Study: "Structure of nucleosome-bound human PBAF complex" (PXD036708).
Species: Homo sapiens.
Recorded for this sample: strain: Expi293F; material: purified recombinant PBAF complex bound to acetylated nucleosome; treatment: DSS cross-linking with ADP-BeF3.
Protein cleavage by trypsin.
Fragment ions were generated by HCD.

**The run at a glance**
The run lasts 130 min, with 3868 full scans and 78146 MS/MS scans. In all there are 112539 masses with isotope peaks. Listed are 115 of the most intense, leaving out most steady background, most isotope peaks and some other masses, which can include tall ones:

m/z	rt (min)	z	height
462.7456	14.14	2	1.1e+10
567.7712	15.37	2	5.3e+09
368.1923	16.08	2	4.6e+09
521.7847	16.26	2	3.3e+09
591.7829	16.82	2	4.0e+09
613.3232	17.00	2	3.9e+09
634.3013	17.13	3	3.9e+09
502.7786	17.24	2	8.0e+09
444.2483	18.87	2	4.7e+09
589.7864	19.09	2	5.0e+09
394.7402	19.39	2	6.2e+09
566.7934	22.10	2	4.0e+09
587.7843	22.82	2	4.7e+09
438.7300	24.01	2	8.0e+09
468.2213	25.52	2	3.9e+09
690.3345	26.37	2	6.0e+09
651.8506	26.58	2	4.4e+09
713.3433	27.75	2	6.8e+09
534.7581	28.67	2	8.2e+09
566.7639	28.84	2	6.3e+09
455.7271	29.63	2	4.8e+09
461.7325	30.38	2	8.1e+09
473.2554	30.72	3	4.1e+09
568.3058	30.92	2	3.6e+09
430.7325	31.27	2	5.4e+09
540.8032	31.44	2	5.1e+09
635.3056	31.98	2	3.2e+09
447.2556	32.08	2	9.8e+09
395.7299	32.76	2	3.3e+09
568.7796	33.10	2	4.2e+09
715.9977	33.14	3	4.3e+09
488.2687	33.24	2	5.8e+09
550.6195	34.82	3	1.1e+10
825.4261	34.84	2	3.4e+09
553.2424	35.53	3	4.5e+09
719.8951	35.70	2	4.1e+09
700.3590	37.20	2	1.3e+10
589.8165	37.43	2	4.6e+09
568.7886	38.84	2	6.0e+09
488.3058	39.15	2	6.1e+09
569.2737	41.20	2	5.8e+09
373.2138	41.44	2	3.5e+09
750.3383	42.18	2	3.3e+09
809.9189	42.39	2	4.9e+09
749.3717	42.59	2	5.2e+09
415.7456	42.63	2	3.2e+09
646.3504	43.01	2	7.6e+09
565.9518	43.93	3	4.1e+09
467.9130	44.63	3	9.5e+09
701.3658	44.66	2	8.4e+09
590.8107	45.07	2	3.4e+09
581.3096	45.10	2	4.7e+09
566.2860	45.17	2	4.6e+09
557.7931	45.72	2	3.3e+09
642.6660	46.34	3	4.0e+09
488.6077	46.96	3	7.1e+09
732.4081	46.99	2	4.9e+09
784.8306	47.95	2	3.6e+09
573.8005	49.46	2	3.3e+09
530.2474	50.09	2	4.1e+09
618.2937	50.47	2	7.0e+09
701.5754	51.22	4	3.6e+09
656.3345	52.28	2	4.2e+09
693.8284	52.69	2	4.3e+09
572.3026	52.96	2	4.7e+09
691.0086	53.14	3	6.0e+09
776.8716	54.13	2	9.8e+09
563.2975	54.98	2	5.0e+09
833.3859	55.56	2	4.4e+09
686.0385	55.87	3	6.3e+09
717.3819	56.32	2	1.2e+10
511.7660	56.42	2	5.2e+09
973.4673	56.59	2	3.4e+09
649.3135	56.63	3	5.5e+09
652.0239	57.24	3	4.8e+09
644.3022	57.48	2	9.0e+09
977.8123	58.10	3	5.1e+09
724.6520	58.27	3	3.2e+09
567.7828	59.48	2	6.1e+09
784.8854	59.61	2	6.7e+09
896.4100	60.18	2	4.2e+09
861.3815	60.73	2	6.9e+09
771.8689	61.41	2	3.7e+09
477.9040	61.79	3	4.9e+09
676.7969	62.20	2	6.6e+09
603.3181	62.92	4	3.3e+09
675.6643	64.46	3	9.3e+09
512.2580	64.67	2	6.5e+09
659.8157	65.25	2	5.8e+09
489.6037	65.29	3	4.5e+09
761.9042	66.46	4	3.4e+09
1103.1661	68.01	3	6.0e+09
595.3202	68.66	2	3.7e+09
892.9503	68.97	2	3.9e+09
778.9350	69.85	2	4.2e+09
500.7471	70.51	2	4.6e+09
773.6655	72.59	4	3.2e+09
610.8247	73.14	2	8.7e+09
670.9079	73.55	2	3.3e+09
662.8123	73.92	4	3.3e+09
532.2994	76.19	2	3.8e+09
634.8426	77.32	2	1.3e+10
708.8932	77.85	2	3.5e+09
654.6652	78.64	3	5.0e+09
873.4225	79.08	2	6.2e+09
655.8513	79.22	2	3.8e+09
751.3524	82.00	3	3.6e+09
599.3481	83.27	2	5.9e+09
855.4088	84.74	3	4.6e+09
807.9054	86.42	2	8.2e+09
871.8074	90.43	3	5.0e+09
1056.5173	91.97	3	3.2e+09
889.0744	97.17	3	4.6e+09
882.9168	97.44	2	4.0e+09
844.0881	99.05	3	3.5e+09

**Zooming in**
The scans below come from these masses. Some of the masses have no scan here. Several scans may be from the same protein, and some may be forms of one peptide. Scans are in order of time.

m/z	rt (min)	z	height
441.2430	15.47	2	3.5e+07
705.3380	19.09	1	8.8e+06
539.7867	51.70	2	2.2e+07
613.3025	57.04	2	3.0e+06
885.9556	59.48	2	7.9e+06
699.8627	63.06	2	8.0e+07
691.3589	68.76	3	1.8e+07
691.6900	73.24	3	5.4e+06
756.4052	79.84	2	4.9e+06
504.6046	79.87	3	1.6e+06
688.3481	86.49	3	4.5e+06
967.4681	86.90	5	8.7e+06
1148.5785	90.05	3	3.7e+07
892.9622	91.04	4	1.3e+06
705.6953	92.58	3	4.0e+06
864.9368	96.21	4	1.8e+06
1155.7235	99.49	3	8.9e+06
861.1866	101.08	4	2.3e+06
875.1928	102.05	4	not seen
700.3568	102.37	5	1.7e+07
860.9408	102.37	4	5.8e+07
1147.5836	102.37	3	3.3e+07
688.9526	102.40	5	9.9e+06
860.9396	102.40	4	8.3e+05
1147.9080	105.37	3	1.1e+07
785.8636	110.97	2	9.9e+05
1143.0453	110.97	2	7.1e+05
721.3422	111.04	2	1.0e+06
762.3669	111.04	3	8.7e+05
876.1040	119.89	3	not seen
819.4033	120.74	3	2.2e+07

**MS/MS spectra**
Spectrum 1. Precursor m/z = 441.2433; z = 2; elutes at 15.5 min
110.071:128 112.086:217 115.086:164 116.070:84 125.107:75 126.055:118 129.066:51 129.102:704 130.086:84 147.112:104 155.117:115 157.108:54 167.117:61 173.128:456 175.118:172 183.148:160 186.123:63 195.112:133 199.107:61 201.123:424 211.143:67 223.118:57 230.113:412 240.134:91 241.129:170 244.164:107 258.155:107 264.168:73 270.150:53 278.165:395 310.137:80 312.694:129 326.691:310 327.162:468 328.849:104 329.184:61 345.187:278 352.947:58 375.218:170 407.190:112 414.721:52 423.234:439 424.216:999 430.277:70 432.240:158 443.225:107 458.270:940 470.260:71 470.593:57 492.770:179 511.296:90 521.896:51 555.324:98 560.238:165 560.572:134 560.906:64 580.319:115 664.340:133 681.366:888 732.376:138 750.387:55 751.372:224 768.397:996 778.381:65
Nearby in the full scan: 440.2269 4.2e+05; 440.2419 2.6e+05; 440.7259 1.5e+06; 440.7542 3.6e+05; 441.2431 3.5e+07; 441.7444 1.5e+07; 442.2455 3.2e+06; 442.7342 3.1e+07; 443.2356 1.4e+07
Peptide call: LSTRPPPN (0.99)
From: Bromodomain-containing protein 7 (BRD7, Q9NPI1)
Identified fragments:
230.113  y2 +PN
327.162  y3 +P
424.216  y4 +P
580.319  y5 +R
681.366  y6 +T
768.397  y7 +S
201.123  b2 +LS
458.270  b4 +TR
555.324  b5 +P
278.165  b5(2+)
326.691  b6(2+) +P
375.218  b7(2+) +P
310.137  y3-17
407.190  y4-17
664.340  y6-17
750.387  y7-18
751.372  y7-17
173.128  a2
430.277  a4
432.240  precursor-18(2+)
167.117  int. PP-28
195.112  int. PP
258.155  int. TR
345.187  int. STR
112.086  Imm-R-17

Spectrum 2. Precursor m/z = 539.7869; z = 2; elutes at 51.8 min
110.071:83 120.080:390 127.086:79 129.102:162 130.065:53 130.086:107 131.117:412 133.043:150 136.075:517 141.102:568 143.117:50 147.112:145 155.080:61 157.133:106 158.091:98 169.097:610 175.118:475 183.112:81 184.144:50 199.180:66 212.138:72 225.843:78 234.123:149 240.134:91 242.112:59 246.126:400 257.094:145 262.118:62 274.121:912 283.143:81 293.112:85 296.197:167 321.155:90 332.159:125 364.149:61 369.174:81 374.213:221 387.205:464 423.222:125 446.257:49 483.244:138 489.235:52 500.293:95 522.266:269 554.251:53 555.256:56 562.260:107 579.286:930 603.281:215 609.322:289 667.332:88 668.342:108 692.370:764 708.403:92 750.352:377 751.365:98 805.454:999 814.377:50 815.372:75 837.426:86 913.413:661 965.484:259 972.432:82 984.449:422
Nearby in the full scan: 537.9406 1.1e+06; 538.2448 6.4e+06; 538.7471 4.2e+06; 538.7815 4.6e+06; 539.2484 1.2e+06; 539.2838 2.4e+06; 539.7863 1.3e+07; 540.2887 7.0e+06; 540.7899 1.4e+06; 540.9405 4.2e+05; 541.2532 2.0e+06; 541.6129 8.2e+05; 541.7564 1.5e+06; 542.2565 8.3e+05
Peptide call: IC[Carbamidomethyl]LLGPSYR (0.99)
From: Bromodomain-containing protein 7 (BRD7, Q9NPI1)
Identified fragments:
175.118  y1 +R
522.266  y4 +PSY
579.286  y5 +G
692.370  y6 +L
805.454  y7 +L
965.484  y8 +C[Carbamidomethyl]
483.244  y8(2+)
274.121  b2 +IC[Carbamidomethyl]
387.205  b3 +L
500.293  b4 +L
158.091  y1-17
321.155  y2-17
562.260  y5-17
246.126  a2
127.086  int. GP-28
155.080  int. GP
242.112  int. GPS
133.043  Imm-C(cam)
136.075  Imm-Y

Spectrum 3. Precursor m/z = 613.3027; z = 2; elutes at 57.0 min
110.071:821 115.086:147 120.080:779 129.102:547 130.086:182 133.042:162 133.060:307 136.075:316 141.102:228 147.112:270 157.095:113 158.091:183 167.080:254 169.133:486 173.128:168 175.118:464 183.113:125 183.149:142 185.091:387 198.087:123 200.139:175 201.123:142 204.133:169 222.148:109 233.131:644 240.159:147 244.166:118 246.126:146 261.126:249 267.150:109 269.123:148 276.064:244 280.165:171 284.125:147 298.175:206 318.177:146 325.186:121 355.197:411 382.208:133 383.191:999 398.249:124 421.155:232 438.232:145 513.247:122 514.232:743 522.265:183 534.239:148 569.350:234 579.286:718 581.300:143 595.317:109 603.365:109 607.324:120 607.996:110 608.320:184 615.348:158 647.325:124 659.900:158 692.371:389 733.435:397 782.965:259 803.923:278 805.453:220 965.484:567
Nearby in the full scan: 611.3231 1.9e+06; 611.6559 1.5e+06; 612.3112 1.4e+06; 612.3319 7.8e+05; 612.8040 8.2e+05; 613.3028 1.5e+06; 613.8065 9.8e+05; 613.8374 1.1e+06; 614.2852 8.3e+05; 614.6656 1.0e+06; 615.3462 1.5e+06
Compared with scan 2, this peptide measures about 147.03 Da heavier. The peaks in common include that scan's y1, y4, y5, y6, y7 and y8. Moved by the same mass: that scan's b2 to 421.155 (b3 here), b3 to 534.239 (b4 here), b4 to 647.325 (b5 here).
Peptide call: M[Oxidation]IC[Carbamidomethyl]LLGPSYR (0.99)
From: Bromodomain-containing protein 7 (BRD7, Q9NPI1)
Identified fragments:
175.118  y1 +R
522.265  y4 +PSY
579.286  y5 +G
692.371  y6 +L
805.453  y7 +L
965.484  y8 +C[Carbamidomethyl]
261.126  b2 +M[Oxidation]I
421.155  b3 +C[Carbamidomethyl]
534.239  b4 +L
647.325  b5 +L
158.091  y1-17
233.131  a2
355.197  int. LGPS
133.042  Imm-C(cam)
136.075  Imm-Y

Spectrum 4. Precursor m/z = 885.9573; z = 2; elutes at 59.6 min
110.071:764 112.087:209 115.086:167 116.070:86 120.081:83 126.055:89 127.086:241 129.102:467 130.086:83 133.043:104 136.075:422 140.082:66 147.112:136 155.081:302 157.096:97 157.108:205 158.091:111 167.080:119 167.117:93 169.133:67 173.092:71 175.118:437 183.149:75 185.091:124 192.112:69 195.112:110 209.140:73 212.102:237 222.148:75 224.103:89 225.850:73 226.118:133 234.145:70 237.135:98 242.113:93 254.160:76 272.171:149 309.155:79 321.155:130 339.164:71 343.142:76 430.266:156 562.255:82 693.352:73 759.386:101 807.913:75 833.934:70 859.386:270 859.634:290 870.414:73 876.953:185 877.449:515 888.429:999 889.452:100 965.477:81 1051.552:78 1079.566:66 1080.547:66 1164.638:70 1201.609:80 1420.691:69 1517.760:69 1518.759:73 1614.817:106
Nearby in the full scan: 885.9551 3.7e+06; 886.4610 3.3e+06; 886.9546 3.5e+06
Against scan 2, the neutral mass is about 692.34 Da heavier. Shared peaks include scan 2's y1 and y8. Moved by the same mass: that scan's b3 to 1079.566 (b9 here).
Peptide call: RPPPNMIC[Carbamidomethyl]LLGPSYR (0.99)
From: Bromodomain-containing protein 7 (BRD7, Q9NPI1)
Identified fragments:
175.118  y1 +R
965.477  y8
1420.691  y12
1517.760  y13 +P
759.386  y13(2+)
1614.817  y14 +P
807.913  y14(2+)
254.160  b2 +RP
693.352  b6
1079.566  b9 +IC[Carbamidomethyl]L
157.108  y1-18
158.091  y1-17
321.155  y2-17
562.255  y5-17
237.135  b2-17
1051.552  a9
876.953  precursor-18(2+)
877.449  precursor-17(2+)
224.103  int. GPS-18
242.113  int. GPS
309.155  int. PPN
343.142  int. PNM
112.087  Imm-R-17
133.043  Imm-C(cam)
136.075  Imm-Y
1518.759  y13 13C

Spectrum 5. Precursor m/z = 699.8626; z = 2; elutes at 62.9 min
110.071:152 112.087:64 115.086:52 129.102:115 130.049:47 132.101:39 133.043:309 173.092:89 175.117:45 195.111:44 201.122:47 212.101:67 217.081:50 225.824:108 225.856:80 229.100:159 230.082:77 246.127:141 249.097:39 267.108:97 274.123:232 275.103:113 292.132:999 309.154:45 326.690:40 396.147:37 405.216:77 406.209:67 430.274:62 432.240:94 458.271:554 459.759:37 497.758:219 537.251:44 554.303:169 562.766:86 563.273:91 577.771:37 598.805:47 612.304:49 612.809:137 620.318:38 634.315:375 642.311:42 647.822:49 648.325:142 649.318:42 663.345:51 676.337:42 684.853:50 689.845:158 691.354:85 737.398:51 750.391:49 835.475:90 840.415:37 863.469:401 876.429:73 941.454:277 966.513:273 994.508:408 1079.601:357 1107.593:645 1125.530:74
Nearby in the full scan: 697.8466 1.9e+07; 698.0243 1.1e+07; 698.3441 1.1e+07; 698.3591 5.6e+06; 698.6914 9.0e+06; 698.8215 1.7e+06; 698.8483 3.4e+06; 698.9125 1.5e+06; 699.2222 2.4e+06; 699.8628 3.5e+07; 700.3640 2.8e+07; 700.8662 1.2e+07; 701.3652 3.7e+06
Compared with scan 1, the neutral mass is about 517.24 Da heavier. Shared peaks include that scan's b2, b4 and b6(2+). Shifted by that mass: scan 1's y4 to 941.454 (y8 here).
Peptide call: LSTRPPPNMIC[Carbamidomethyl]L (0.99)
From: Bromodomain-containing protein 7 (BRD7, Q9NPI1)
Identified fragments:
132.101  y1 +L
292.132  y2 +C[Carbamidomethyl]
405.216  y3 +I
941.454  y8
201.122  b2 +LS
458.271  b4 +TR
326.690  b6(2+) +PP
863.469  b8 +PN
432.240  b8(2+)
994.508  b9 +M
497.758  b9(2+)
1107.593  b10 +I
554.303  b10(2+)
634.315  b11(2+) +C[Carbamidomethyl]
274.123  y2-18
430.274  a4
835.475  a8
966.513  a9
1079.601  a10
691.354  precursor-17(2+)
195.111  int. PP
212.101  int. PN
309.154  int. PPN
406.209  int. PPPN
112.087  Imm-R-17
133.043  Imm-C(cam)

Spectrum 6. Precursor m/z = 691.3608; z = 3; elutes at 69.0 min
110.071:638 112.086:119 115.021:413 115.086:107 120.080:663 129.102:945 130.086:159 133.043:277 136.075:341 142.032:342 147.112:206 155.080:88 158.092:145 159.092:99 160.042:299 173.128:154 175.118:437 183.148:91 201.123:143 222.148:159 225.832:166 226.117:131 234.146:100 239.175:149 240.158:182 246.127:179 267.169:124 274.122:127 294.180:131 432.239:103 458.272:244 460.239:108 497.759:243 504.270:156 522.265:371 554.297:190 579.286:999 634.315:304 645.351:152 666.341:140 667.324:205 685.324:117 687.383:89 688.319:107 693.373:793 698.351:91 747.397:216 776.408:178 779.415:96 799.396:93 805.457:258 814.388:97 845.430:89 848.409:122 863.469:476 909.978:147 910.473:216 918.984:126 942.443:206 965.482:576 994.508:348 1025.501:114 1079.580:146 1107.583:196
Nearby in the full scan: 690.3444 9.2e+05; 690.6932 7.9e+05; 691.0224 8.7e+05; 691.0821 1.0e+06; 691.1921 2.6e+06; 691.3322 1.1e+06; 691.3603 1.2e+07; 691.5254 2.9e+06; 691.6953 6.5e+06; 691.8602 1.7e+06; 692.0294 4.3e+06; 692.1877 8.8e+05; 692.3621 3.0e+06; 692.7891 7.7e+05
Against scan 4, the neutral mass is about 301.16 Da heavier. Shared peaks include scan 4's y1 and y8. Shifted by that mass: that scan's b6 to 994.508 (b9 here).
Peptide call: LSTRPPPNMIC[Carbamidomethyl]LLGPSYR (0.99)
From: Bromodomain-containing protein 7 (BRD7, Q9NPI1)
Identified fragments:
175.118  y1 +R
522.265  y4 +PSY
579.286  y5 +G
805.457  y7 +LL
965.482  y8 +C[Carbamidomethyl]
201.123  b2 +LS
458.272  b4 +TR
863.469  b8
432.239  b8(2+)
994.508  b9 +M
497.759  b9(2+)
1107.583  b10 +I
554.297  b10(2+)
634.315  b11(2+) +C[Carbamidomethyl]
747.397  b13(2+) +LL
158.092  y1-17
799.396  y14-17(2+)
173.128  a2
112.086  Imm-R-17
133.043  Imm-C(cam)
136.075  Imm-Y

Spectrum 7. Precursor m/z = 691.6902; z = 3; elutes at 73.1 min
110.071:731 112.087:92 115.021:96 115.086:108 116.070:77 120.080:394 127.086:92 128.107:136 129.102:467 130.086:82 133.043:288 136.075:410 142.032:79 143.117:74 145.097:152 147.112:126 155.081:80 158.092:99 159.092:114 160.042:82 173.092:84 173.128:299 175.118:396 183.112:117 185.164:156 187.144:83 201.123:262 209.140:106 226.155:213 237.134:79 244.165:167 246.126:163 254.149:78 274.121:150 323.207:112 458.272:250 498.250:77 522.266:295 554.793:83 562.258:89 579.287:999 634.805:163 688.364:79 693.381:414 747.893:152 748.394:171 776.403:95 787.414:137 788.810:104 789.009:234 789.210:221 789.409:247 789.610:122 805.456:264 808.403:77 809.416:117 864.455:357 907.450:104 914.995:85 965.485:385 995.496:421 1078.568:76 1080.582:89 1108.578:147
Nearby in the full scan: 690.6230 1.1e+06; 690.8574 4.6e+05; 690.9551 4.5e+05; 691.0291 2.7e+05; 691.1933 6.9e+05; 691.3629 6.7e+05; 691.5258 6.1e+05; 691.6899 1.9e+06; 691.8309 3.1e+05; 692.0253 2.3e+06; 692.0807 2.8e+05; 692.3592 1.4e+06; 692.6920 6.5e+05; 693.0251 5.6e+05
Relative to scan 6, the neutral mass is about 0.99 Da heavier. Recurring here: scan 6's b2, b4, y1, y4, y5, y7 and y8. Shifted by that mass, divided by the ion's charge: scan 6's b8 to 864.455, b9 to 995.496, b9(2+) to 498.250, b10 to 1108.578, b10(2+) to 554.793.
Peptide call: LSTRPPPN[Deamidated]MIC[Carbamidomethyl]LLGPSYR (0.95)
From: Bromodomain-containing protein 7 (BRD7, Q9NPI1)
Identified fragments:
175.118  y1 +R
522.266  y4 +PSY
579.287  y5 +G
805.456  y7 +LL
965.485  y8 +C[Carbamidomethyl]
1078.568  y9 +I
808.403  y14(2+)
201.123  b2 +LS
458.272  b4 +TR
864.455  b8
995.496  b9 +M
498.250  b9(2+)
1108.578  b10 +I
554.793  b10(2+)
634.805  b11(2+) +C[Carbamidomethyl]
747.893  b13(2+) +LL
776.403  b14(2+) +G
158.092  y1-17
562.258  y5-17
183.112  b2-18
173.128  a2
1080.582  a10
127.086  int. GP-28
155.081  int. GP
246.126  int. IC[Carbamidomethyl]-28
274.121  int. IC[Carbamidomethyl]
112.087  Imm-R-17
133.043  Imm-C(cam)
136.075  Imm-Y
748.394  b13(2+) 13C

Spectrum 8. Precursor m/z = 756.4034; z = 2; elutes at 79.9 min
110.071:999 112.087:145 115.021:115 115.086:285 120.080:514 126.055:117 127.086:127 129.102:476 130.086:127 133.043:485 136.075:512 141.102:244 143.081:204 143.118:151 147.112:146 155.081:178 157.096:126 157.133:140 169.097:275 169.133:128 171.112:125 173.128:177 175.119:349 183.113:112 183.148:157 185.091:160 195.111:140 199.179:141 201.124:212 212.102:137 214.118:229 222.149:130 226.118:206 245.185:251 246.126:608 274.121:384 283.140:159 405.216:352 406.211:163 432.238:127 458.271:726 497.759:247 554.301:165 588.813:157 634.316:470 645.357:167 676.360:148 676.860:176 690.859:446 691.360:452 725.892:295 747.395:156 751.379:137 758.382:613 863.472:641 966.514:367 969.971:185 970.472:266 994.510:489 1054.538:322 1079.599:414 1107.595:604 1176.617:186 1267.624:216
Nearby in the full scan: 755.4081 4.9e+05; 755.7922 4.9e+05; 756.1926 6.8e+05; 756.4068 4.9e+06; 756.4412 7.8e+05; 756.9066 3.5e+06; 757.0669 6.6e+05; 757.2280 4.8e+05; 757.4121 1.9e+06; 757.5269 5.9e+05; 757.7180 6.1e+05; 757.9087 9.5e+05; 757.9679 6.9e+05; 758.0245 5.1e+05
Relative to scan 5, the neutral mass is about 113.08 Da heavier. The peaks in common include that scan's b4, b8, b8(2+), b9, b9(2+), b10, b10(2+) and b11(2+). Moved by the same mass: that scan's y1 to 245.185 (y2 here), y2 to 405.216 (y3 here), y8 to 1054.538 (y9 here).
Peptide call: LSTRPPPNMIC[Carbamidomethyl]LL (0.99)
From: Bromodomain-containing protein 7 (BRD7, Q9NPI1)
Identified fragments:
245.185  y2 +LL
405.216  y3 +C[Carbamidomethyl]
1054.538  y9
201.124  b2 +LS
458.271  b4 +TR
863.472  b8
432.238  b8(2+)
994.510  b9 +M
497.759  b9(2+)
1107.595  b10 +I
554.301  b10(2+)
1267.624  b11 +C[Carbamidomethyl]
634.316  b11(2+)
690.859  b12(2+) +L
183.113  b2-18
173.128  a2
966.514  a9
1079.599  a10
747.395  precursor-18(2+)
406.211  int. PPPN
112.087  Imm-R-17
133.043  Imm-C(cam)
691.360  b12(2+) 13C

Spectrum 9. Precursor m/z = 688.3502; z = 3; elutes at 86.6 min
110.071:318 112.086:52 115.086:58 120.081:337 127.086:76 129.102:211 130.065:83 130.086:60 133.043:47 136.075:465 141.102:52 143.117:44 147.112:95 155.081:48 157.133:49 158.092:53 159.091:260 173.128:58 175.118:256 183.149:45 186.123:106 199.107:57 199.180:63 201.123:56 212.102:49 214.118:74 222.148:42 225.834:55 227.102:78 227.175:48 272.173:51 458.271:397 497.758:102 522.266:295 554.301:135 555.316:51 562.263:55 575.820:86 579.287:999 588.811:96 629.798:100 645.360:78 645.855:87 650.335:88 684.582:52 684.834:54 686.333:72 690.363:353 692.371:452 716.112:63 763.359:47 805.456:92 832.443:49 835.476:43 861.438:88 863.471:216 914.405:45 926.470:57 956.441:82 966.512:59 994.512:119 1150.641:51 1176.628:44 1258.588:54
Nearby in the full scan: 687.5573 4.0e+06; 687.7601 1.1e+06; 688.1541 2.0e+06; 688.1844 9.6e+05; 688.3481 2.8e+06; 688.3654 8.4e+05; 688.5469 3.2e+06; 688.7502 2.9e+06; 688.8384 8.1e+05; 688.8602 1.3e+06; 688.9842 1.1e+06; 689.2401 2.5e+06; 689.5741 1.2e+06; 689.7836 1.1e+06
Relative to scan 6, this peptide measures about 9.03 Da lighter. The peaks in common include scan 6's b8, b9, b9(2+), b10(2+), y1, y4, y5 and y7. Moved by the same mass, divided by the ion's charge: scan 6's b11(2+) to 629.798, y8 to 956.441.
Peptide call: LSTRPPPNMIC[Trioxidation]LLGPSYR (0.90)
From: Bromodomain-containing protein 7 (BRD7, Q9NPI1)
Identified fragments:
175.118  y1 +R
522.266  y4 +PSY
579.287  y5 +G
692.371  y6 +L
805.456  y7 +L
956.441  y8 +C[Trioxidation]
201.123  b2 +LS
458.271  b4 +TR
863.471  b8
994.512  b9 +M
497.758  b9(2+)
554.301  b10(2+) +I
1258.588  b11 +C[Trioxidation]
629.798  b11(2+)
158.092  y1-17
562.263  y5-17
173.128  a2
835.476  a8
966.512  a9
127.086  int. GP-28
155.081  int. GP
199.180  int. LL-28
212.102  int. PN
227.175  int. LL
650.335  int. PPPNMI
112.086  Imm-R-17
136.075  Imm-Y

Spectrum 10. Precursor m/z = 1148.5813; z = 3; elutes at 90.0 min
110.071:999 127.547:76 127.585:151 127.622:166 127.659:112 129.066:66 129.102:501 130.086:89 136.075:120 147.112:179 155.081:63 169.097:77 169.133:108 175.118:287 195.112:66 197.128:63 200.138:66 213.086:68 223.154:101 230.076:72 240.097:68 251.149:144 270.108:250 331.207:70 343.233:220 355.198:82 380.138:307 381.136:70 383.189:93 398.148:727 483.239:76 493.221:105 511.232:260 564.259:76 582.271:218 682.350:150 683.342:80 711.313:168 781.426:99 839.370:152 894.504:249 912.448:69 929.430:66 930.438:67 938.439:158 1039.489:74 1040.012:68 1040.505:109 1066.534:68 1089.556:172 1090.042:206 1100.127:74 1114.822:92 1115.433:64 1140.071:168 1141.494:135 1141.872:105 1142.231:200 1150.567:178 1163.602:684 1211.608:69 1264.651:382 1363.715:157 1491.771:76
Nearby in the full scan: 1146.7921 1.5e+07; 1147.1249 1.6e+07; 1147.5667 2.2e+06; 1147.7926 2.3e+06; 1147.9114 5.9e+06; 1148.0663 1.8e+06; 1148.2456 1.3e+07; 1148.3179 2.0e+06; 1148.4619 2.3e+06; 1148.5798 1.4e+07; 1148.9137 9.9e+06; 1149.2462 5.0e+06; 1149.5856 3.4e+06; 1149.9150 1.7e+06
Peptide call: EMHLAEQVTNN[Deamidated]LKELAQQVTPGDIVSTYGVR via the M+2 peak (0.40); or EMHLAEQVTN[Deamidated]NLKELAQQVTPGDIVSTYGVR via the M+2 peak (0.35); or EMHLAEQVTNNLKELAQ[Deamidated]QVTPGDIVSTYGVR via the M+2 peak (0.10)
From: Bromodomain-containing protein 7 (BRD7, Q9NPI1)
Identified fragments, taking the likeliest candidate:
175.118  y1 +R
331.207  y3 +GV
682.350  y6 +STY
781.426  y7 +V
894.504  y8 +I
1163.602  y11 +PGD
1264.651  y12 +T
1363.715  y13 +V
1491.771  y14 +Q
398.148  b3 +EMH
511.232  b4 +L
582.271  b5 +A
711.313  b6 +E
839.370  b7 +Q
938.439  b8 +V
1039.489  b9 +T
1040.012  b18(2+)
1089.556  b19(2+) +V
1140.071  b20(2+) +T
380.138  b3-18
493.221  b4-18
564.259  b5-18
483.239  a4
1142.231  precursor-17(3+)
155.081  int. PG
223.154  int. HL-28
230.076  int. NN[Deamidated]
251.149  int. HL
270.108  int. PGD
355.198  int. VTPG
383.189  int. PGDI
110.071  Imm-H
136.075  Imm-Y
1040.505  b18(2+) 13C

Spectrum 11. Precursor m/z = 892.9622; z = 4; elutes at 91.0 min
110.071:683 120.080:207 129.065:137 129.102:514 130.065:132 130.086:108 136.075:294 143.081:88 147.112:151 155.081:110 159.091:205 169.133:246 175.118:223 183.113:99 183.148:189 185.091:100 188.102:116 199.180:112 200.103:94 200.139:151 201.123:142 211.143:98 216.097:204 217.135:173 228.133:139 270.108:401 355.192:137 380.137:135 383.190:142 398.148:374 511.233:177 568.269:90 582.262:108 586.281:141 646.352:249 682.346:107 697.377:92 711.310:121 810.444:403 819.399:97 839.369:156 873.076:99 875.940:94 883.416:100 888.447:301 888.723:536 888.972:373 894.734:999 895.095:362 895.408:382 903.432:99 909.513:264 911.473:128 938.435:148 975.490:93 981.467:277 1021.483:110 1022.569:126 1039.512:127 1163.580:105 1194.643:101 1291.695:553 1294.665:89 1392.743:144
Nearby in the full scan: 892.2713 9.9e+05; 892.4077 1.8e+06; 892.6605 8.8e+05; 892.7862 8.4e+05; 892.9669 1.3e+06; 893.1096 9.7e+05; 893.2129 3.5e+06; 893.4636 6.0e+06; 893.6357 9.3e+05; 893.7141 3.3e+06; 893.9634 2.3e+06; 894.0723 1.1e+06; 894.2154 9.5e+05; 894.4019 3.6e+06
Peptide call: EMHLAEQVTNNLKELAQQVTPGDIVSTYGVRK (0.99)
From: Bromodomain-containing protein 7 (BRD7, Q9NPI1)
Identified fragments:
147.112  y1 +K
810.444  y7
909.513  y8 +V
1194.643  y11 +GDI
1291.695  y12 +P
646.352  y12(2+)
1392.743  y13 +T
398.148  b3 +EMH
511.233  b4 +L
711.310  b6 +AE
839.369  b7 +Q
938.435  b8 +V
819.399  b14(2+)
875.940  b15(2+) +L
975.490  b17(2+) +AQ
1039.512  b18(2+) +Q
129.102  y1-18
130.086  y1-17
380.137  b3-18
1021.483  b9-18
155.081  int. PG
183.113  int. VT-18
188.102  int. TN-28
200.103  int. AQ
200.139  int. QV-28
201.123  int. VT
216.097  int. TN
228.133  int. QV
270.108  int. PGD
383.190  int. PGDI
110.071  Imm-H
136.075  Imm-Y

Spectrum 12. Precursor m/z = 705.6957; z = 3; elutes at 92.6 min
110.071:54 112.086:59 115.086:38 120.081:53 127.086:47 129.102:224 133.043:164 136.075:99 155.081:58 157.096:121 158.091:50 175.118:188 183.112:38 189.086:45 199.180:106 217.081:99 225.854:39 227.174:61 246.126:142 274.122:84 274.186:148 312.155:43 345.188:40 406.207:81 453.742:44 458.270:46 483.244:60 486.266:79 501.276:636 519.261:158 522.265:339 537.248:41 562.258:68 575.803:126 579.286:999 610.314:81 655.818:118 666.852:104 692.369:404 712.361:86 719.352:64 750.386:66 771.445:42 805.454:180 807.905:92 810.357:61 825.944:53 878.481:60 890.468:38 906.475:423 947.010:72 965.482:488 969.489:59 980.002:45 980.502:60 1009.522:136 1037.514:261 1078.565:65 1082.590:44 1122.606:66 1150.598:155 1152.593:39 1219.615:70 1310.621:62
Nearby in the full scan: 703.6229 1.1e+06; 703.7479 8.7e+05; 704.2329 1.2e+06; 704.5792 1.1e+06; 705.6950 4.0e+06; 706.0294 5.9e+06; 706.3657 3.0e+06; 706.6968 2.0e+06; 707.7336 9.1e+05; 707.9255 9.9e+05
Against scan 6, this peptide measures about 43.00 Da heavier. The peaks in common include scan 6's y1, y4, y5, y7 and y8. Moved by the same mass, divided by the ion's charge: scan 6's b4 to 501.276, b8 to 906.475, b8(2+) to 453.742, b9 to 1037.514, b9(2+) to 519.261.
Peptide call: [Carbamyl]-LSTRPPPNMIC[Carbamidomethyl]LLGPSYR (0.80); or other (0.20)
From: Bromodomain-containing protein 7 (BRD7, Q9NPI1), if the peptide is right
Identified fragments:
175.118  y1 +R
522.265  y4 +PSY
579.286  y5 +G
692.369  y6 +L
805.454  y7 +L
965.482  y8 +C[Carbamidomethyl]
483.244  y8(2+)
1078.565  y9 +I
807.905  y14(2+)
980.002  y17(2+) +STR
157.096  b1 +[Carbamyl]-L
501.276  b4 +STR
906.475  b8
453.742  b8(2+)
1037.514  b9 +M
519.261  b9(2+)
1150.598  b10 +I
575.803  b10(2+)
1310.621  b11 +C[Carbamidomethyl]
655.818  b11(2+)
712.361  b12(2+) +L
158.091  y1-17
562.258  y5-17
129.102  a1
878.481  a8
1009.522  a9
1122.606  a10
127.086  int. GP-28
155.081  int. GP
189.086  int. ST
199.180  int. LL-28
227.174  int. LL
246.126  int. IC[Carbamidomethyl]-28
274.122  int. IC[Carbamidomethyl]
345.188  int. STR
406.207  int. PPPN
537.248  int. PPPNM
112.086  Imm-R-17
133.043  Imm-C(cam)
136.075  Imm-Y
980.502  y17(2+) 13C

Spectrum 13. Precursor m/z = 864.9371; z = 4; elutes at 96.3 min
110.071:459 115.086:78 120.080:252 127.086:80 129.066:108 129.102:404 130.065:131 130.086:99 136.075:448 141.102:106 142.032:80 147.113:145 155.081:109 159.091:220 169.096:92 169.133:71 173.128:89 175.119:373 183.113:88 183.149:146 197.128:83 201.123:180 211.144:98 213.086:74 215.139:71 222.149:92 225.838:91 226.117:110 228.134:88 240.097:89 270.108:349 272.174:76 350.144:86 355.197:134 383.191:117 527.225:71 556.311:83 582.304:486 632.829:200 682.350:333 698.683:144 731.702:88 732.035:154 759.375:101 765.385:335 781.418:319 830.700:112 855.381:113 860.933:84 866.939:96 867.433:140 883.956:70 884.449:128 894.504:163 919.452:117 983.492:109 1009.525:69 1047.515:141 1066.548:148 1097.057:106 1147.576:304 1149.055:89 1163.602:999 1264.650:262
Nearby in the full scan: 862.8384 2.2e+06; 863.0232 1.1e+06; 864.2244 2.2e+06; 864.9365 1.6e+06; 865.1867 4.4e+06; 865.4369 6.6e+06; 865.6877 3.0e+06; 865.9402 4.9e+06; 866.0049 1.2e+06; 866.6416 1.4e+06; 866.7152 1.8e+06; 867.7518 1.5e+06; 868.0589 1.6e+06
Peptide call: EM[Oxidation]HLAEQVTNNLKELAQQVTPGDIVSTYGVR (0.90)
From: Bromodomain-containing protein 7 (BRD7, Q9NPI1)
Identified fragments:
175.119  y1 +R
682.350  y6
781.418  y7 +V
894.504  y8 +I
1009.525  y9 +D
1066.548  y10 +G
1163.602  y11 +P
582.304  y11(2+)
1264.650  y12 +T
632.829  y12(2+)
527.225  b4
919.452  b16(2+)
983.492  b17(2+) +Q
1047.515  b18(2+) +Q
698.683  b18(3+)
1097.057  b19(2+) +V
731.702  b19(3+)
1147.576  b20(2+) +T
765.385  b20(3+)
213.086  b2-64
350.144  b3-64
127.086  int. PG-28
155.081  int. PG
173.128  int. VT-28
183.113  int. VT-18
201.123  int. VT
228.134  int. QV
270.108  int. PGD
355.197  int. VTPG
383.191  int. PGDI
110.071  Imm-H
136.075  Imm-Y
732.035  b19(3+) 13C

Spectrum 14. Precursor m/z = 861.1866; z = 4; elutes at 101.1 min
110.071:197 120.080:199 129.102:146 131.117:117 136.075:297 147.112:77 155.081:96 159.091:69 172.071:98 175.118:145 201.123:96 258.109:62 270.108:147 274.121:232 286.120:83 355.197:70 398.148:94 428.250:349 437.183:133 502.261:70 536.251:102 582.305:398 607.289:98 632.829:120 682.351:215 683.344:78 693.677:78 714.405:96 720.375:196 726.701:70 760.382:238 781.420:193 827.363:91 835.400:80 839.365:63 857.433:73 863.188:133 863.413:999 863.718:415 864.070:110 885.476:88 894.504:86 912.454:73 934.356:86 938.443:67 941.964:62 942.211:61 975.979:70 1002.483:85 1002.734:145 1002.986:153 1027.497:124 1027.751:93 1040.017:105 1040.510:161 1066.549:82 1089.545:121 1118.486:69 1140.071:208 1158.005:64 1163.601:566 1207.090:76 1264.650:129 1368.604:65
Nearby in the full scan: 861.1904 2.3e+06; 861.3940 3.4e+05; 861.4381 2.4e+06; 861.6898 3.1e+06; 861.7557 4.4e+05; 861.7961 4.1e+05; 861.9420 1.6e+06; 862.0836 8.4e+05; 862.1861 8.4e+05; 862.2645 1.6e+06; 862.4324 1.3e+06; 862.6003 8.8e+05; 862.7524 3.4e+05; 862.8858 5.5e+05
Peptide call: EMHLAEQVTN[Deamidated]NLKELAQQVTPGDIVSTYGVR (0.40); or EMHLAEQVTNN[Deamidated]LKELAQQVTPGDIVSTYGVR (0.40); or EMHLAEQVTNNLKELAQ[Deamidated]QVTPGDIVSTYGVR (0.05); or other (0.15)
Positional isomers that this scan does not fully resolve.
From: Bromodomain-containing protein 7 (BRD7, Q9NPI1)
Identified fragments, taking the likeliest candidate:
175.118  y1 +R
682.351  y6
781.420  y7 +V
894.504  y8 +I
1066.549  y10 +GD
1163.601  y11 +P
582.305  y11(2+)
1264.650  y12 +T
632.829  y12(2+)
398.148  b3 +EMH
839.365  b7
938.443  b8 +V
975.979  b17(2+)
1040.017  b18(2+) +Q
693.677  b18(3+)
1089.545  b19(2+) +V
726.701  b19(3+)
1140.071  b20(2+) +T
760.382  b20(3+)
270.108  int. PGD
355.197  int. VTPG
110.071  Imm-H
136.075  Imm-Y
1040.510  b18(2+) 13C

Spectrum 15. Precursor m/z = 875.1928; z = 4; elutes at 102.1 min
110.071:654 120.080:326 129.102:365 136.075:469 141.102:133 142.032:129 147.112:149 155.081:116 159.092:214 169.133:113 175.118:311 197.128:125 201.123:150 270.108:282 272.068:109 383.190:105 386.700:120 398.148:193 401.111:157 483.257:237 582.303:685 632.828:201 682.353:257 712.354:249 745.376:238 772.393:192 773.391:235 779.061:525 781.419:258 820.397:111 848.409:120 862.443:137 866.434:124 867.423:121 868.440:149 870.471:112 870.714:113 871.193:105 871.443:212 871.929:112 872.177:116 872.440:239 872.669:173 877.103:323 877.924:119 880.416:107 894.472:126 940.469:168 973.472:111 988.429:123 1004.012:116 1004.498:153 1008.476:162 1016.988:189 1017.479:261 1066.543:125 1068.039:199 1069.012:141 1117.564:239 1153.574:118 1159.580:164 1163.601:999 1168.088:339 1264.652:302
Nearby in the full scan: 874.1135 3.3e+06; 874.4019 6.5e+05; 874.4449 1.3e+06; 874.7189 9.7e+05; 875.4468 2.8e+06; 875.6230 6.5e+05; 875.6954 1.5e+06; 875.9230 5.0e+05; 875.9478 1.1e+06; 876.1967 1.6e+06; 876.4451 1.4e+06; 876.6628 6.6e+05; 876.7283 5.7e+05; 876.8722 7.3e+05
Peptide call: EMHLAEQVTNNLK[Carbamidomethyl]ELAQQVTPGDIVSTYGVR (0.20); or EMHLAE[Carbamidomethyl]QVTNNLKELAQQVTPGDIVSTYGVR (0.05); or EMHLAEQVTNNLKE[Carbamidomethyl]LAQQVTPGDIVSTYGVR (0.05); or other (0.70)
Positional isomers that this scan does not fully resolve.
From: Bromodomain-containing protein 7 (BRD7, Q9NPI1), if the peptide is right
Identified fragments, taking the likeliest candidate:
175.118  y1 +R
682.353  y6
781.419  y7 +V
1066.543  y10 +GDI
1163.601  y11 +P
582.303  y11(2+)
1264.652  y12 +T
632.828  y12(2+)
398.148  b3 +EMH
1068.039  b18(2+)
712.354  b18(3+)
1117.564  b19(2+) +V
745.376  b19(3+)
1168.088  b20(2+) +T
779.061  b20(3+)
1159.580  b20-17(2+)
155.081  int. PG
201.123  int. VT
270.108  int. PGD
383.190  int. PGDI
110.071  Imm-H
136.075  Imm-Y

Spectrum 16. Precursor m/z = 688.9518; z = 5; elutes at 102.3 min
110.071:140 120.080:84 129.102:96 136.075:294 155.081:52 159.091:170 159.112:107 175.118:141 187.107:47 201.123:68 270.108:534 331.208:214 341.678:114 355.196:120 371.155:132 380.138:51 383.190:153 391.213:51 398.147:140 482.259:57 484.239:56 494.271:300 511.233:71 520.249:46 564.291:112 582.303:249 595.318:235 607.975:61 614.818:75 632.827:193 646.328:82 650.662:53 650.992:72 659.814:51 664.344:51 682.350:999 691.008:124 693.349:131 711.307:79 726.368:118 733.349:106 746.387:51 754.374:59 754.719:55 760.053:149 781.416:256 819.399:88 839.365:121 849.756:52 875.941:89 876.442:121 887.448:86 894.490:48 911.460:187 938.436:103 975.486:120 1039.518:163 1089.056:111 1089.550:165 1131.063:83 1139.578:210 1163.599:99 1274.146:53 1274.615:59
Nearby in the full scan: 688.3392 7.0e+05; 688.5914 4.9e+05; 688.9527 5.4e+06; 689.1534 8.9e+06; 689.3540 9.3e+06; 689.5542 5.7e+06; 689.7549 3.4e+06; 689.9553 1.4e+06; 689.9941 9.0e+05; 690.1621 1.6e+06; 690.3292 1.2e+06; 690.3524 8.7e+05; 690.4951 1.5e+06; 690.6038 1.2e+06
Relative to scan 13, this peptide measures about 16.00 Da lighter. The peaks in common include scan 13's y1, y6, y7, y11, y11(2+) and y12(2+). Shifted by that mass, divided by the ion's charge: that scan's b4 to 511.233, b16(2+) to 911.460, b17(2+) to 975.486, b18(2+) to 1039.518, b18(3+) to 693.349.
Peptide call: EMHLAEQVTNNLKELAQQVTPGDIVSTYGVR (0.99)
From: Bromodomain-containing protein 7 (BRD7, Q9NPI1)
Identified fragments:
175.118  y1 +R
331.208  y3 +GV
494.271  y4 +Y
595.318  y5 +T
682.350  y6 +S
341.678  y6(2+)
781.416  y7 +V
391.213  y7(2+)
1163.599  y11
582.303  y11(2+)
632.827  y12(2+) +T
746.387  y14(2+) +QV
398.147  b3 +EMH
511.233  b4 +L
711.307  b6 +AE
839.365  b7 +Q
938.436  b8 +V
520.249  b9(2+) +T
819.399  b14(2+)
875.941  b15(2+) +L
911.460  b16(2+) +A
607.975  b16(3+)
975.486  b17(2+) +Q
650.662  b17(3+)
1039.518  b18(2+) +Q
693.349  b18(3+)
1089.056  b19(2+) +V
726.368  b19(3+)
1139.578  b20(2+) +T
760.053  b20(3+)
849.756  b23(3+) +PGD
887.448  b24(3+) +I
1089.550  b30(3+)
664.344  y6-18
380.138  b3-18
1131.063  b20-17(2+)
155.081  int. PG
159.112  int. VS-28
187.107  int. VS
201.123  int. VT
270.108  int. PGD
355.196  int. VTPG
371.155  int. TPGD
383.190  int. PGDI
482.259  int. PGDIV
110.071  Imm-H
136.075  Imm-Y
650.992  b17(3+) 13C
876.442  b15(2+) 13C

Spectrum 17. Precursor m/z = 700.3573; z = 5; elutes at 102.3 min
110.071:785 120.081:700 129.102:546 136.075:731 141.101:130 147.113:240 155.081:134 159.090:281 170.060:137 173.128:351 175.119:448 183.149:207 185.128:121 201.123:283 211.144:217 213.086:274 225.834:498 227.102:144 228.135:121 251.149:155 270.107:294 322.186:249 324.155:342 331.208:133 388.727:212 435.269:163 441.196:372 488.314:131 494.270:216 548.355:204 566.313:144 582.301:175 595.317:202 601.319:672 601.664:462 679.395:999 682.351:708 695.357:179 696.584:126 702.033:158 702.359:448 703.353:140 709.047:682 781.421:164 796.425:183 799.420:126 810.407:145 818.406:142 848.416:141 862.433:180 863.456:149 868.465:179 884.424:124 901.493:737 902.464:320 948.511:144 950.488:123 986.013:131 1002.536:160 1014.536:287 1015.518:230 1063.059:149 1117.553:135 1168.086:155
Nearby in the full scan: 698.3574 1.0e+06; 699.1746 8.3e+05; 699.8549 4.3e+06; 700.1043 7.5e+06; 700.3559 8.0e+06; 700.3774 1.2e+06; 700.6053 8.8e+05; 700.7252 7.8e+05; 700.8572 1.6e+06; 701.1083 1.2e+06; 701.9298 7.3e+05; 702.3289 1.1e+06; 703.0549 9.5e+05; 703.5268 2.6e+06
Peptide call: EMH[Carbamidomethyl]LAEQVTNNLKELAQQVTPGDIVSTYGVR (0.10); or EMHLAEQVTNNLK[Carbamidomethyl]ELAQQVTPGDIVSTYGVR (0.10); or EM[Carbamidomethyl]HLAEQVTNNLKELAQQVTPGDIVSTYGVR (0.05); or other (0.75)
Positional isomers that this scan does not fully resolve.
From: Bromodomain-containing protein 7 (BRD7, Q9NPI1), if the peptide is right
Identified fragments, taking the likeliest candidate:
175.119  y1 +R
331.208  y3 +GV
494.270  y4 +Y
595.317  y5 +T
682.351  y6 +S
781.421  y7 +V
582.301  y11(2+)
1117.553  b19(2+)
1168.086  b20(2+) +T
270.107  int. PGD
110.071  Imm-H
136.075  Imm-Y

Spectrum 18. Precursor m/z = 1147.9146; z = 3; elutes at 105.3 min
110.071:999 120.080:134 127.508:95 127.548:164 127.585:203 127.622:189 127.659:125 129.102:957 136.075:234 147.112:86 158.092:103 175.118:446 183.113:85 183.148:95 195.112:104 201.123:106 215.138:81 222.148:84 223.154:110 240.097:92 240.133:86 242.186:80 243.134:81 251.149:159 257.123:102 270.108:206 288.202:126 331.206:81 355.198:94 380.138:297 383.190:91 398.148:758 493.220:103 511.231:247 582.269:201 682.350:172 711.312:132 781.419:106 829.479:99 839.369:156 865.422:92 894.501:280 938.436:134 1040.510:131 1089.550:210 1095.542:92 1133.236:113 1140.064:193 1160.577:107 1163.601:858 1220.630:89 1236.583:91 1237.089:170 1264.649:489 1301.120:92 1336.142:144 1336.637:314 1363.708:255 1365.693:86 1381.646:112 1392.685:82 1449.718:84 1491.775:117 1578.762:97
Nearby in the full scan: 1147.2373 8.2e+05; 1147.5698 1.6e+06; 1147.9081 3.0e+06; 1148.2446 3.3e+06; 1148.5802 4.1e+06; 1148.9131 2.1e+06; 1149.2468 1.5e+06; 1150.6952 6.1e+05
Peptide call: EMHLAEQVTN[Deamidated]NLKELAQQVTPGDIVSTYGVR (0.50); or EMHLAEQVTNN[Deamidated]LKELAQQVTPGDIVSTYGVR (0.45)
Positional isomers that this scan does not fully resolve.
From: Bromodomain-containing protein 7 (BRD7, Q9NPI1)
Identified fragments, taking the likeliest candidate:
175.118  y1 +R
331.206  y3 +GV
682.350  y6 +STY
781.419  y7 +V
894.501  y8 +I
1163.601  y11 +PGD
1264.649  y12 +T
1363.708  y13 +V
1491.775  y14 +Q
398.148  b3 +EMH
511.231  b4 +L
582.269  b5 +A
711.312  b6 +E
839.369  b7 +Q
938.436  b8 +V
1381.646  b12
1089.550  b19(2+)
1140.064  b20(2+) +T
158.092  y1-17
380.138  b3-18
493.220  b4-18
183.113  int. VT-18
201.123  int. VT
215.138  int. EL-28
223.154  int. HL-28
242.186  int. LK
243.134  int. EL
251.149  int. HL
257.123  int. QQ
270.108  int. PGD
355.198  int. VTPG
383.190  int. PGDI
110.071  Imm-H
136.075  Imm-Y

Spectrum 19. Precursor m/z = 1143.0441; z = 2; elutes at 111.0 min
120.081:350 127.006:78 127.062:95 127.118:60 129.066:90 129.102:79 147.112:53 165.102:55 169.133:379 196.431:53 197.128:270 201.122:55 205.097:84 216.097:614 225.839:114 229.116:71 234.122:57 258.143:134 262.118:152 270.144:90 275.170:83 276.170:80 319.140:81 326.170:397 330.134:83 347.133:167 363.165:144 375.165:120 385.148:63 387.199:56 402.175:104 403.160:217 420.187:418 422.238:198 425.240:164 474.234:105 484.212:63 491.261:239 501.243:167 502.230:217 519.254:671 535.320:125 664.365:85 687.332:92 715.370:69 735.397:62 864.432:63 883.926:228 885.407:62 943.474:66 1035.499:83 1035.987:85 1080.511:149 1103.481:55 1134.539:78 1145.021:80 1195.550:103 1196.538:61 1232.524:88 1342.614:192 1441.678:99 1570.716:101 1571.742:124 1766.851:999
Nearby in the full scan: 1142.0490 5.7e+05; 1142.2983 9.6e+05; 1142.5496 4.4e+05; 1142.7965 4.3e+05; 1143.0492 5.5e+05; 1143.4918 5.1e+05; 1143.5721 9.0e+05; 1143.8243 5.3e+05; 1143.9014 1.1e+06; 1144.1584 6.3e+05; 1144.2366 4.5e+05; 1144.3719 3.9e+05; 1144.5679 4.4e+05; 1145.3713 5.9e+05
Peptide call: TNFGVPVEVFDSEEAEIFQK (0.99)
From: Bromodomain-containing protein 7 (BRD7, Q9NPI1)
Identified fragments:
147.112  y1 +K
275.170  y2 +Q
422.238  y3 +F
535.320  y4 +I
664.365  y5 +E
735.397  y6 +A
864.432  y7 +E
1080.511  y9 +SE
1195.550  y10 +D
1342.614  y11 +F
1441.678  y12 +V
1570.716  y13 +E
1766.851  y15 +PV
883.926  y15(2+)
1035.499  y18(2+) +FGV
216.097  b2 +TN
363.165  b3 +F
420.187  b4 +G
519.254  b5 +V
715.370  b7 +PV
943.474  b9 +EV
129.102  y1-18
258.143  y2-17
402.175  b4-18
403.160  b4-17
501.243  b5-18
502.230  b5-17
491.261  a5
1134.539  precursor-17(2+)
169.133  int. VP-28
197.128  int. VP
201.122  int. VE-28
205.097  int. FG
229.116  int. VE
234.122  int. NF-28
262.118  int. NF
319.140  int. NFG
326.170  int. PVE
425.240  int. VPVE
687.332  int. PVEVFD
120.081  Imm-F

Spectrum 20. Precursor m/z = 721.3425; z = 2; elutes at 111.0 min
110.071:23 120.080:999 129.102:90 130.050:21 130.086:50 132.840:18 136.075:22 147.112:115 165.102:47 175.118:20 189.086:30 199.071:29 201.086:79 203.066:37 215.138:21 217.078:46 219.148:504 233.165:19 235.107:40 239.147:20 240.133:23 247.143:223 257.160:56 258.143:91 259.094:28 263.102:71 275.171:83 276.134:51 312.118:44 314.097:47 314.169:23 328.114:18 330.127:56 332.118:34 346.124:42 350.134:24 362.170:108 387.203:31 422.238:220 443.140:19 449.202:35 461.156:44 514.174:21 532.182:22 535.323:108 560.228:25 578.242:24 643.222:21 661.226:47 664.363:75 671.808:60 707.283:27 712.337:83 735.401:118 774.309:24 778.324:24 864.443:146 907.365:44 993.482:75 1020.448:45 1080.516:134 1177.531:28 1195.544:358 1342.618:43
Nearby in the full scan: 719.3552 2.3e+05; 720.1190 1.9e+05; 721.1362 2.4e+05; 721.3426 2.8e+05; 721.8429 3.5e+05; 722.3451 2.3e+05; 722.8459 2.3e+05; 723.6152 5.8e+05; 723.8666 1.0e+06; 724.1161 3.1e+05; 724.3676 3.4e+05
Against scan 19, this peptide measures about 843.40 Da lighter. The peaks in common include that scan's y3, y4, y5, y6, y7, y9, y10 and y11.
Peptide call: VFDSEEAEIFQK (0.99)
From: Bromodomain-containing protein 7 (BRD7, Q9NPI1)
Identified fragments:
147.112  y1 +K
275.171  y2 +Q
422.238  y3 +F
535.323  y4 +I
664.363  y5 +E
735.401  y6 +A
864.443  y7 +E
993.482  y8 +E
1080.516  y9 +S
1195.544  y10 +D
1342.618  y11 +F
671.808  y11(2+)
247.143  b2 +VF
362.170  b3 +D
449.202  b4 +S
578.242  b5 +E
707.283  b6 +E
778.324  b7 +A
907.365  b8 +E
1020.448  b9 +I
129.102  y1-18
130.086  y1-17
257.160  y2-18
258.143  y2-17
1177.531  y10-18
560.228  b5-18
219.148  a2
712.337  precursor-18(2+)
201.086  int. EA
203.066  int. DS
235.107  int. FD-28
259.094  int. EE
263.102  int. FD
276.134  int. FQ
312.118  int. EEA-18
314.169  int. AEI
328.114  int. SEE-18
330.127  int. EEA
346.124  int. SEE
350.134  int. FDS
120.080  Imm-F

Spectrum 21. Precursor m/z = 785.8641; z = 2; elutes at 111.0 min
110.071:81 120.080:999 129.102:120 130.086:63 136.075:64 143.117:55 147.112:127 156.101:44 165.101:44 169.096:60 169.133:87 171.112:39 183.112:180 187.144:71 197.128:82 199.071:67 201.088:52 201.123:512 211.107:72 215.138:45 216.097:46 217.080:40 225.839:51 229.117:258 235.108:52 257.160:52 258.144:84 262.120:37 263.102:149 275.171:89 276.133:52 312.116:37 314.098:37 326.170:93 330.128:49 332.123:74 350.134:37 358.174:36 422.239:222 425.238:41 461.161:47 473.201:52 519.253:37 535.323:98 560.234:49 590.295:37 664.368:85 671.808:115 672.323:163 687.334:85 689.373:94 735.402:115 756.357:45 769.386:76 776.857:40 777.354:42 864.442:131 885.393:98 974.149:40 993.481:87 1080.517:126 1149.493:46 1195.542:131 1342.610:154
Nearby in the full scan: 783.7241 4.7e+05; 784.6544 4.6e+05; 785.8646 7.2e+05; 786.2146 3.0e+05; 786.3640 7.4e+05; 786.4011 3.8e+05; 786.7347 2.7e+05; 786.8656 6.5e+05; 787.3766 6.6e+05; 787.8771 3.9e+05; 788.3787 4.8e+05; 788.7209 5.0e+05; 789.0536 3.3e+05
Relative to scan 20, the neutral mass is about 129.04 Da heavier. The peaks in common include that scan's y5, y6, y7, y8, y9, y10, y11 and y11(2+). Moved by the same mass: scan 20's b9 to 1149.493 (b10 here).
Peptide call: EVFDSEEAEIFQK (0.99)
From: Bromodomain-containing protein 7 (BRD7, Q9NPI1)
Identified fragments:
147.112  y1 +K
275.171  y2 +Q
422.239  y3 +F
535.323  y4 +I
664.368  y5 +E
735.402  y6 +A
864.442  y7 +E
993.481  y8 +E
1080.517  y9 +S
1195.542  y10 +D
1342.610  y11 +F
671.808  y11(2+)
229.117  b2 +EV
1149.493  b10
129.102  y1-18
130.086  y1-17
257.160  y2-18
258.144  y2-17
211.107  b2-18
358.174  b3-18
473.201  b4-18
560.234  b5-18
201.123  a2
776.857  precursor-18(2+)
777.354  precursor-17(2+)
199.071  int. SE-18
201.088  int. EA
217.080  int. SE
235.108  int. FD-28
263.102  int. FD
276.133  int. FQ
312.116  int. EEA-18
330.128  int. EEA
332.123  int. FDS-18
350.134  int. FDS
120.080  Imm-F

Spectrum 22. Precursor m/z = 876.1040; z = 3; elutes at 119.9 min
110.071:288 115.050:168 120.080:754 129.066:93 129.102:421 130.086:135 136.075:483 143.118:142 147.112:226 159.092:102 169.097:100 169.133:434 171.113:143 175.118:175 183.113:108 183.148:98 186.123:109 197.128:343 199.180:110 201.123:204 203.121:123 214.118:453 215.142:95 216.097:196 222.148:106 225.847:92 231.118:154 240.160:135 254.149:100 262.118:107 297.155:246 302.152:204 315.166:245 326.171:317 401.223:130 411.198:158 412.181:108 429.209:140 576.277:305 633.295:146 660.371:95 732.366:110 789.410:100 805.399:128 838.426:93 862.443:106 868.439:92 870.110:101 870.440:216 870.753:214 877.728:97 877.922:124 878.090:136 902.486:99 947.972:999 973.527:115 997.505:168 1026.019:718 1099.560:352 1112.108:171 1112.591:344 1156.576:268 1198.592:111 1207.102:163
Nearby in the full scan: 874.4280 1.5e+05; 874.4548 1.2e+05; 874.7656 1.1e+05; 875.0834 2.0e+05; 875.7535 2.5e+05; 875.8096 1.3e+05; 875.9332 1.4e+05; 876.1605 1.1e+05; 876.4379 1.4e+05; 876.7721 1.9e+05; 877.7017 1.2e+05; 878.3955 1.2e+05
Peptide call: [Carbamyl]-AVTNFGVPVEVFDSEEAEIFQKK (0.35); or other (0.65)
From: Bromodomain-containing protein 7 (BRD7, Q9NPI1), if the peptide is right
Identified fragments:
147.112  y1 +K
947.972  y16(2+)
997.505  y17(2+) +V
1026.019  y18(2+) +G
1099.560  y19(2+) +F
1156.576  y20(2+) +N
1207.102  y21(2+) +T
115.050  b1 +[Carbamyl]-A
214.118  b2 +V
315.166  b3 +T
429.209  b4 +N
576.277  b5 +F
633.295  b6 +G
732.366  b7 +V
129.102  y1-18
130.086  y1-17
1198.592  y21-17(2+)
297.155  b3-18
411.198  b4-18
412.181  b4-17
186.123  a2
870.110  precursor-18(3+)
870.440  precursor-17(3+)
169.133  int. VP-28
183.113  int. VT-18
197.128  int. VP
201.123  int. VT
216.097  int. TN
254.149  int. GVP
262.118  int. NF
326.171  int. PVE
120.080  Imm-F

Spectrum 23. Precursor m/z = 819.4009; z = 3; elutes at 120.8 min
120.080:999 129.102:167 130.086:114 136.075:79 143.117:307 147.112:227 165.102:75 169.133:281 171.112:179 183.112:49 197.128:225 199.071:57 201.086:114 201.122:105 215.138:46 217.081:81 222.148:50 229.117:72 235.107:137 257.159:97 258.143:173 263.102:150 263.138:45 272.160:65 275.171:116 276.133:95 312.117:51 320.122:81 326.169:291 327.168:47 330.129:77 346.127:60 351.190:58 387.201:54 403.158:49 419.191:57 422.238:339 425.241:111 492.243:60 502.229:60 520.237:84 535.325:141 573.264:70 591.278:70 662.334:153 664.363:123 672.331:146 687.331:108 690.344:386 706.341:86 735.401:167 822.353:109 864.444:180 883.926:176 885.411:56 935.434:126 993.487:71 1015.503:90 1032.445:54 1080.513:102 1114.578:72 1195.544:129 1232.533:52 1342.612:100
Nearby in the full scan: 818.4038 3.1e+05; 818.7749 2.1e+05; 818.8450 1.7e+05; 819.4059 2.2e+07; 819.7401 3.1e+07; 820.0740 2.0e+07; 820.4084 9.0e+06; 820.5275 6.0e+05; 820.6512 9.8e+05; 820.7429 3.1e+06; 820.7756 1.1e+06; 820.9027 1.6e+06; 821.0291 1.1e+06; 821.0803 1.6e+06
Against scan 19, this peptide measures about 171.11 Da heavier. The peaks in common include that scan's y4, y5, y6, y7, y9, y10, y11 and y15(2+). Moved by the same mass: that scan's b9 to 1114.578 (b11 here).
Peptide call: AVTN[Deamidated]FGVPVEVFDSEEAEIFQK (0.85); or other (0.15)
From: Bromodomain-containing protein 7 (BRD7, Q9NPI1)
Identified fragments:
147.112  y1 +K
275.171  y2 +Q
422.238  y3 +F
535.325  y4 +I
664.363  y5 +E
735.401  y6 +A
864.444  y7 +E
993.487  y8 +E
1080.513  y9 +S
1195.544  y10 +D
1342.612  y11 +F
883.926  y15(2+)
171.112  b2 +AV
272.160  b3 +T
591.278  b6 +N[Deamidated]FG
690.344  b7 +V
1015.503  b10 +PVE
1114.578  b11 +V
129.102  y1-18
130.086  y1-17
257.159  y2-18
258.143  y2-17
573.264  b6-18
672.331  b7-18
143.117  a2
169.133  int. VP-28
183.112  int. VT-18
197.128  int. VP
199.071  int. TN[Deamidated]-18
201.086  int. EA
201.122  int. VT
217.081  int. TN[Deamidated]
229.117  int. VE
235.107  int. N[Deamidated]F-28
263.102  int. N[Deamidated]F
276.133  int. FQ
312.117  int. EEA-18
320.122  int. N[Deamidated]FG
326.169  int. PVE
330.129  int. EEA
419.191  int. N[Deamidated]FGV
425.241  int. VPVE
687.331  int. PVEVFD
120.080  Imm-F

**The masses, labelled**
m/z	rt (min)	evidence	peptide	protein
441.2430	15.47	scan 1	LSTRPPPN	BRD7
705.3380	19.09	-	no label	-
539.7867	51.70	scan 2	IC[Carbamidomethyl]LLGPSYR	BRD7
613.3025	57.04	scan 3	M[Oxidation]IC[Carbamidomethyl]LLGPSYR	BRD7
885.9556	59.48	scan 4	RPPPNMIC[Carbamidomethyl]LLGPSYR	BRD7
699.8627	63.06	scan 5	LSTRPPPNMIC[Carbamidomethyl]L	BRD7
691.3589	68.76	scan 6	LSTRPPPNMIC[Carbamidomethyl]LLGPSYR	BRD7
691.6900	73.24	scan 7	LSTRPPPN[Deamidated]MIC[Carbamidomethyl]LLGPSYR	BRD7
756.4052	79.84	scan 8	LSTRPPPNMIC[Carbamidomethyl]LL	BRD7
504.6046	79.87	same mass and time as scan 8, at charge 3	LSTRPPPNMIC[Carbamidomethyl]LL	BRD7
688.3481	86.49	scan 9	LSTRPPPNMIC[Trioxidation]LLGPSYR	BRD7
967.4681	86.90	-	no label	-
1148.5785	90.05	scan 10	EMHLAEQVTNN[Deamidated]LKELAQQVTPGDIVSTYGVR via the M+2 peak (uncertain)	BRD7
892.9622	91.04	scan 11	EMHLAEQVTNNLKELAQQVTPGDIVSTYGVRK	BRD7
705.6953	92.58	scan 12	[Carbamyl]-LSTRPPPNMIC[Carbamidomethyl]LLGPSYR (uncertain)	BRD7, if the peptide is right
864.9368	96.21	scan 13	EM[Oxidation]HLAEQVTNNLKELAQQVTPGDIVSTYGVR	BRD7
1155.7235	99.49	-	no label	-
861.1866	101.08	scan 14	EMHLAEQVTN[Deamidated]NLKELAQQVTPGDIVSTYGVR (site uncertain)	BRD7
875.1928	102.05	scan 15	EMHLAEQVTNNLK[Carbamidomethyl]ELAQQVTPGDIVSTYGVR (only a guess)	BRD7, if the peptide is right
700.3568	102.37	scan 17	EMH[Carbamidomethyl]LAEQVTNNLKELAQQVTPGDIVSTYGVR (only a guess)	BRD7, if the peptide is right
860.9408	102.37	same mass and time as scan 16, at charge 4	EMHLAEQVTNNLKELAQQVTPGDIVSTYGVR	BRD7
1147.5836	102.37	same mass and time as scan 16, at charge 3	EMHLAEQVTNNLKELAQQVTPGDIVSTYGVR	BRD7
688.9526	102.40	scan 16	EMHLAEQVTNNLKELAQQVTPGDIVSTYGVR	BRD7
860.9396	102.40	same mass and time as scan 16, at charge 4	EMHLAEQVTNNLKELAQQVTPGDIVSTYGVR	BRD7
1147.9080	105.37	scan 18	EMHLAEQVTN[Deamidated]NLKELAQQVTPGDIVSTYGVR (site uncertain)	BRD7
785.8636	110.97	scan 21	EVFDSEEAEIFQK	BRD7
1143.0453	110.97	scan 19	TNFGVPVEVFDSEEAEIFQK	BRD7
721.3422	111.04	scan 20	VFDSEEAEIFQK	BRD7
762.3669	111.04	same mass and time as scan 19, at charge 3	TNFGVPVEVFDSEEAEIFQK	BRD7
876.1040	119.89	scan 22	[Carbamyl]-AVTNFGVPVEVFDSEEAEIFQKK (only a guess)	BRD7, if the peptide is right
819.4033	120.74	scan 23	AVTN[Deamidated]FGVPVEVFDSEEAEIFQK	BRD7

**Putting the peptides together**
- Scans 1, 2, 3, 4, 5, 6, 7, 8, 9, 10, 11, 13, 14, 16, 18, 19, 20, 21 and 23: 13 peptides of Bromodomain-containing protein 7 (BRD7, Q9NPI1). These scans cover residues 523-544 and 564-613 of its 651 residues. Scans 12, 15, 17 and 22 may belong here too.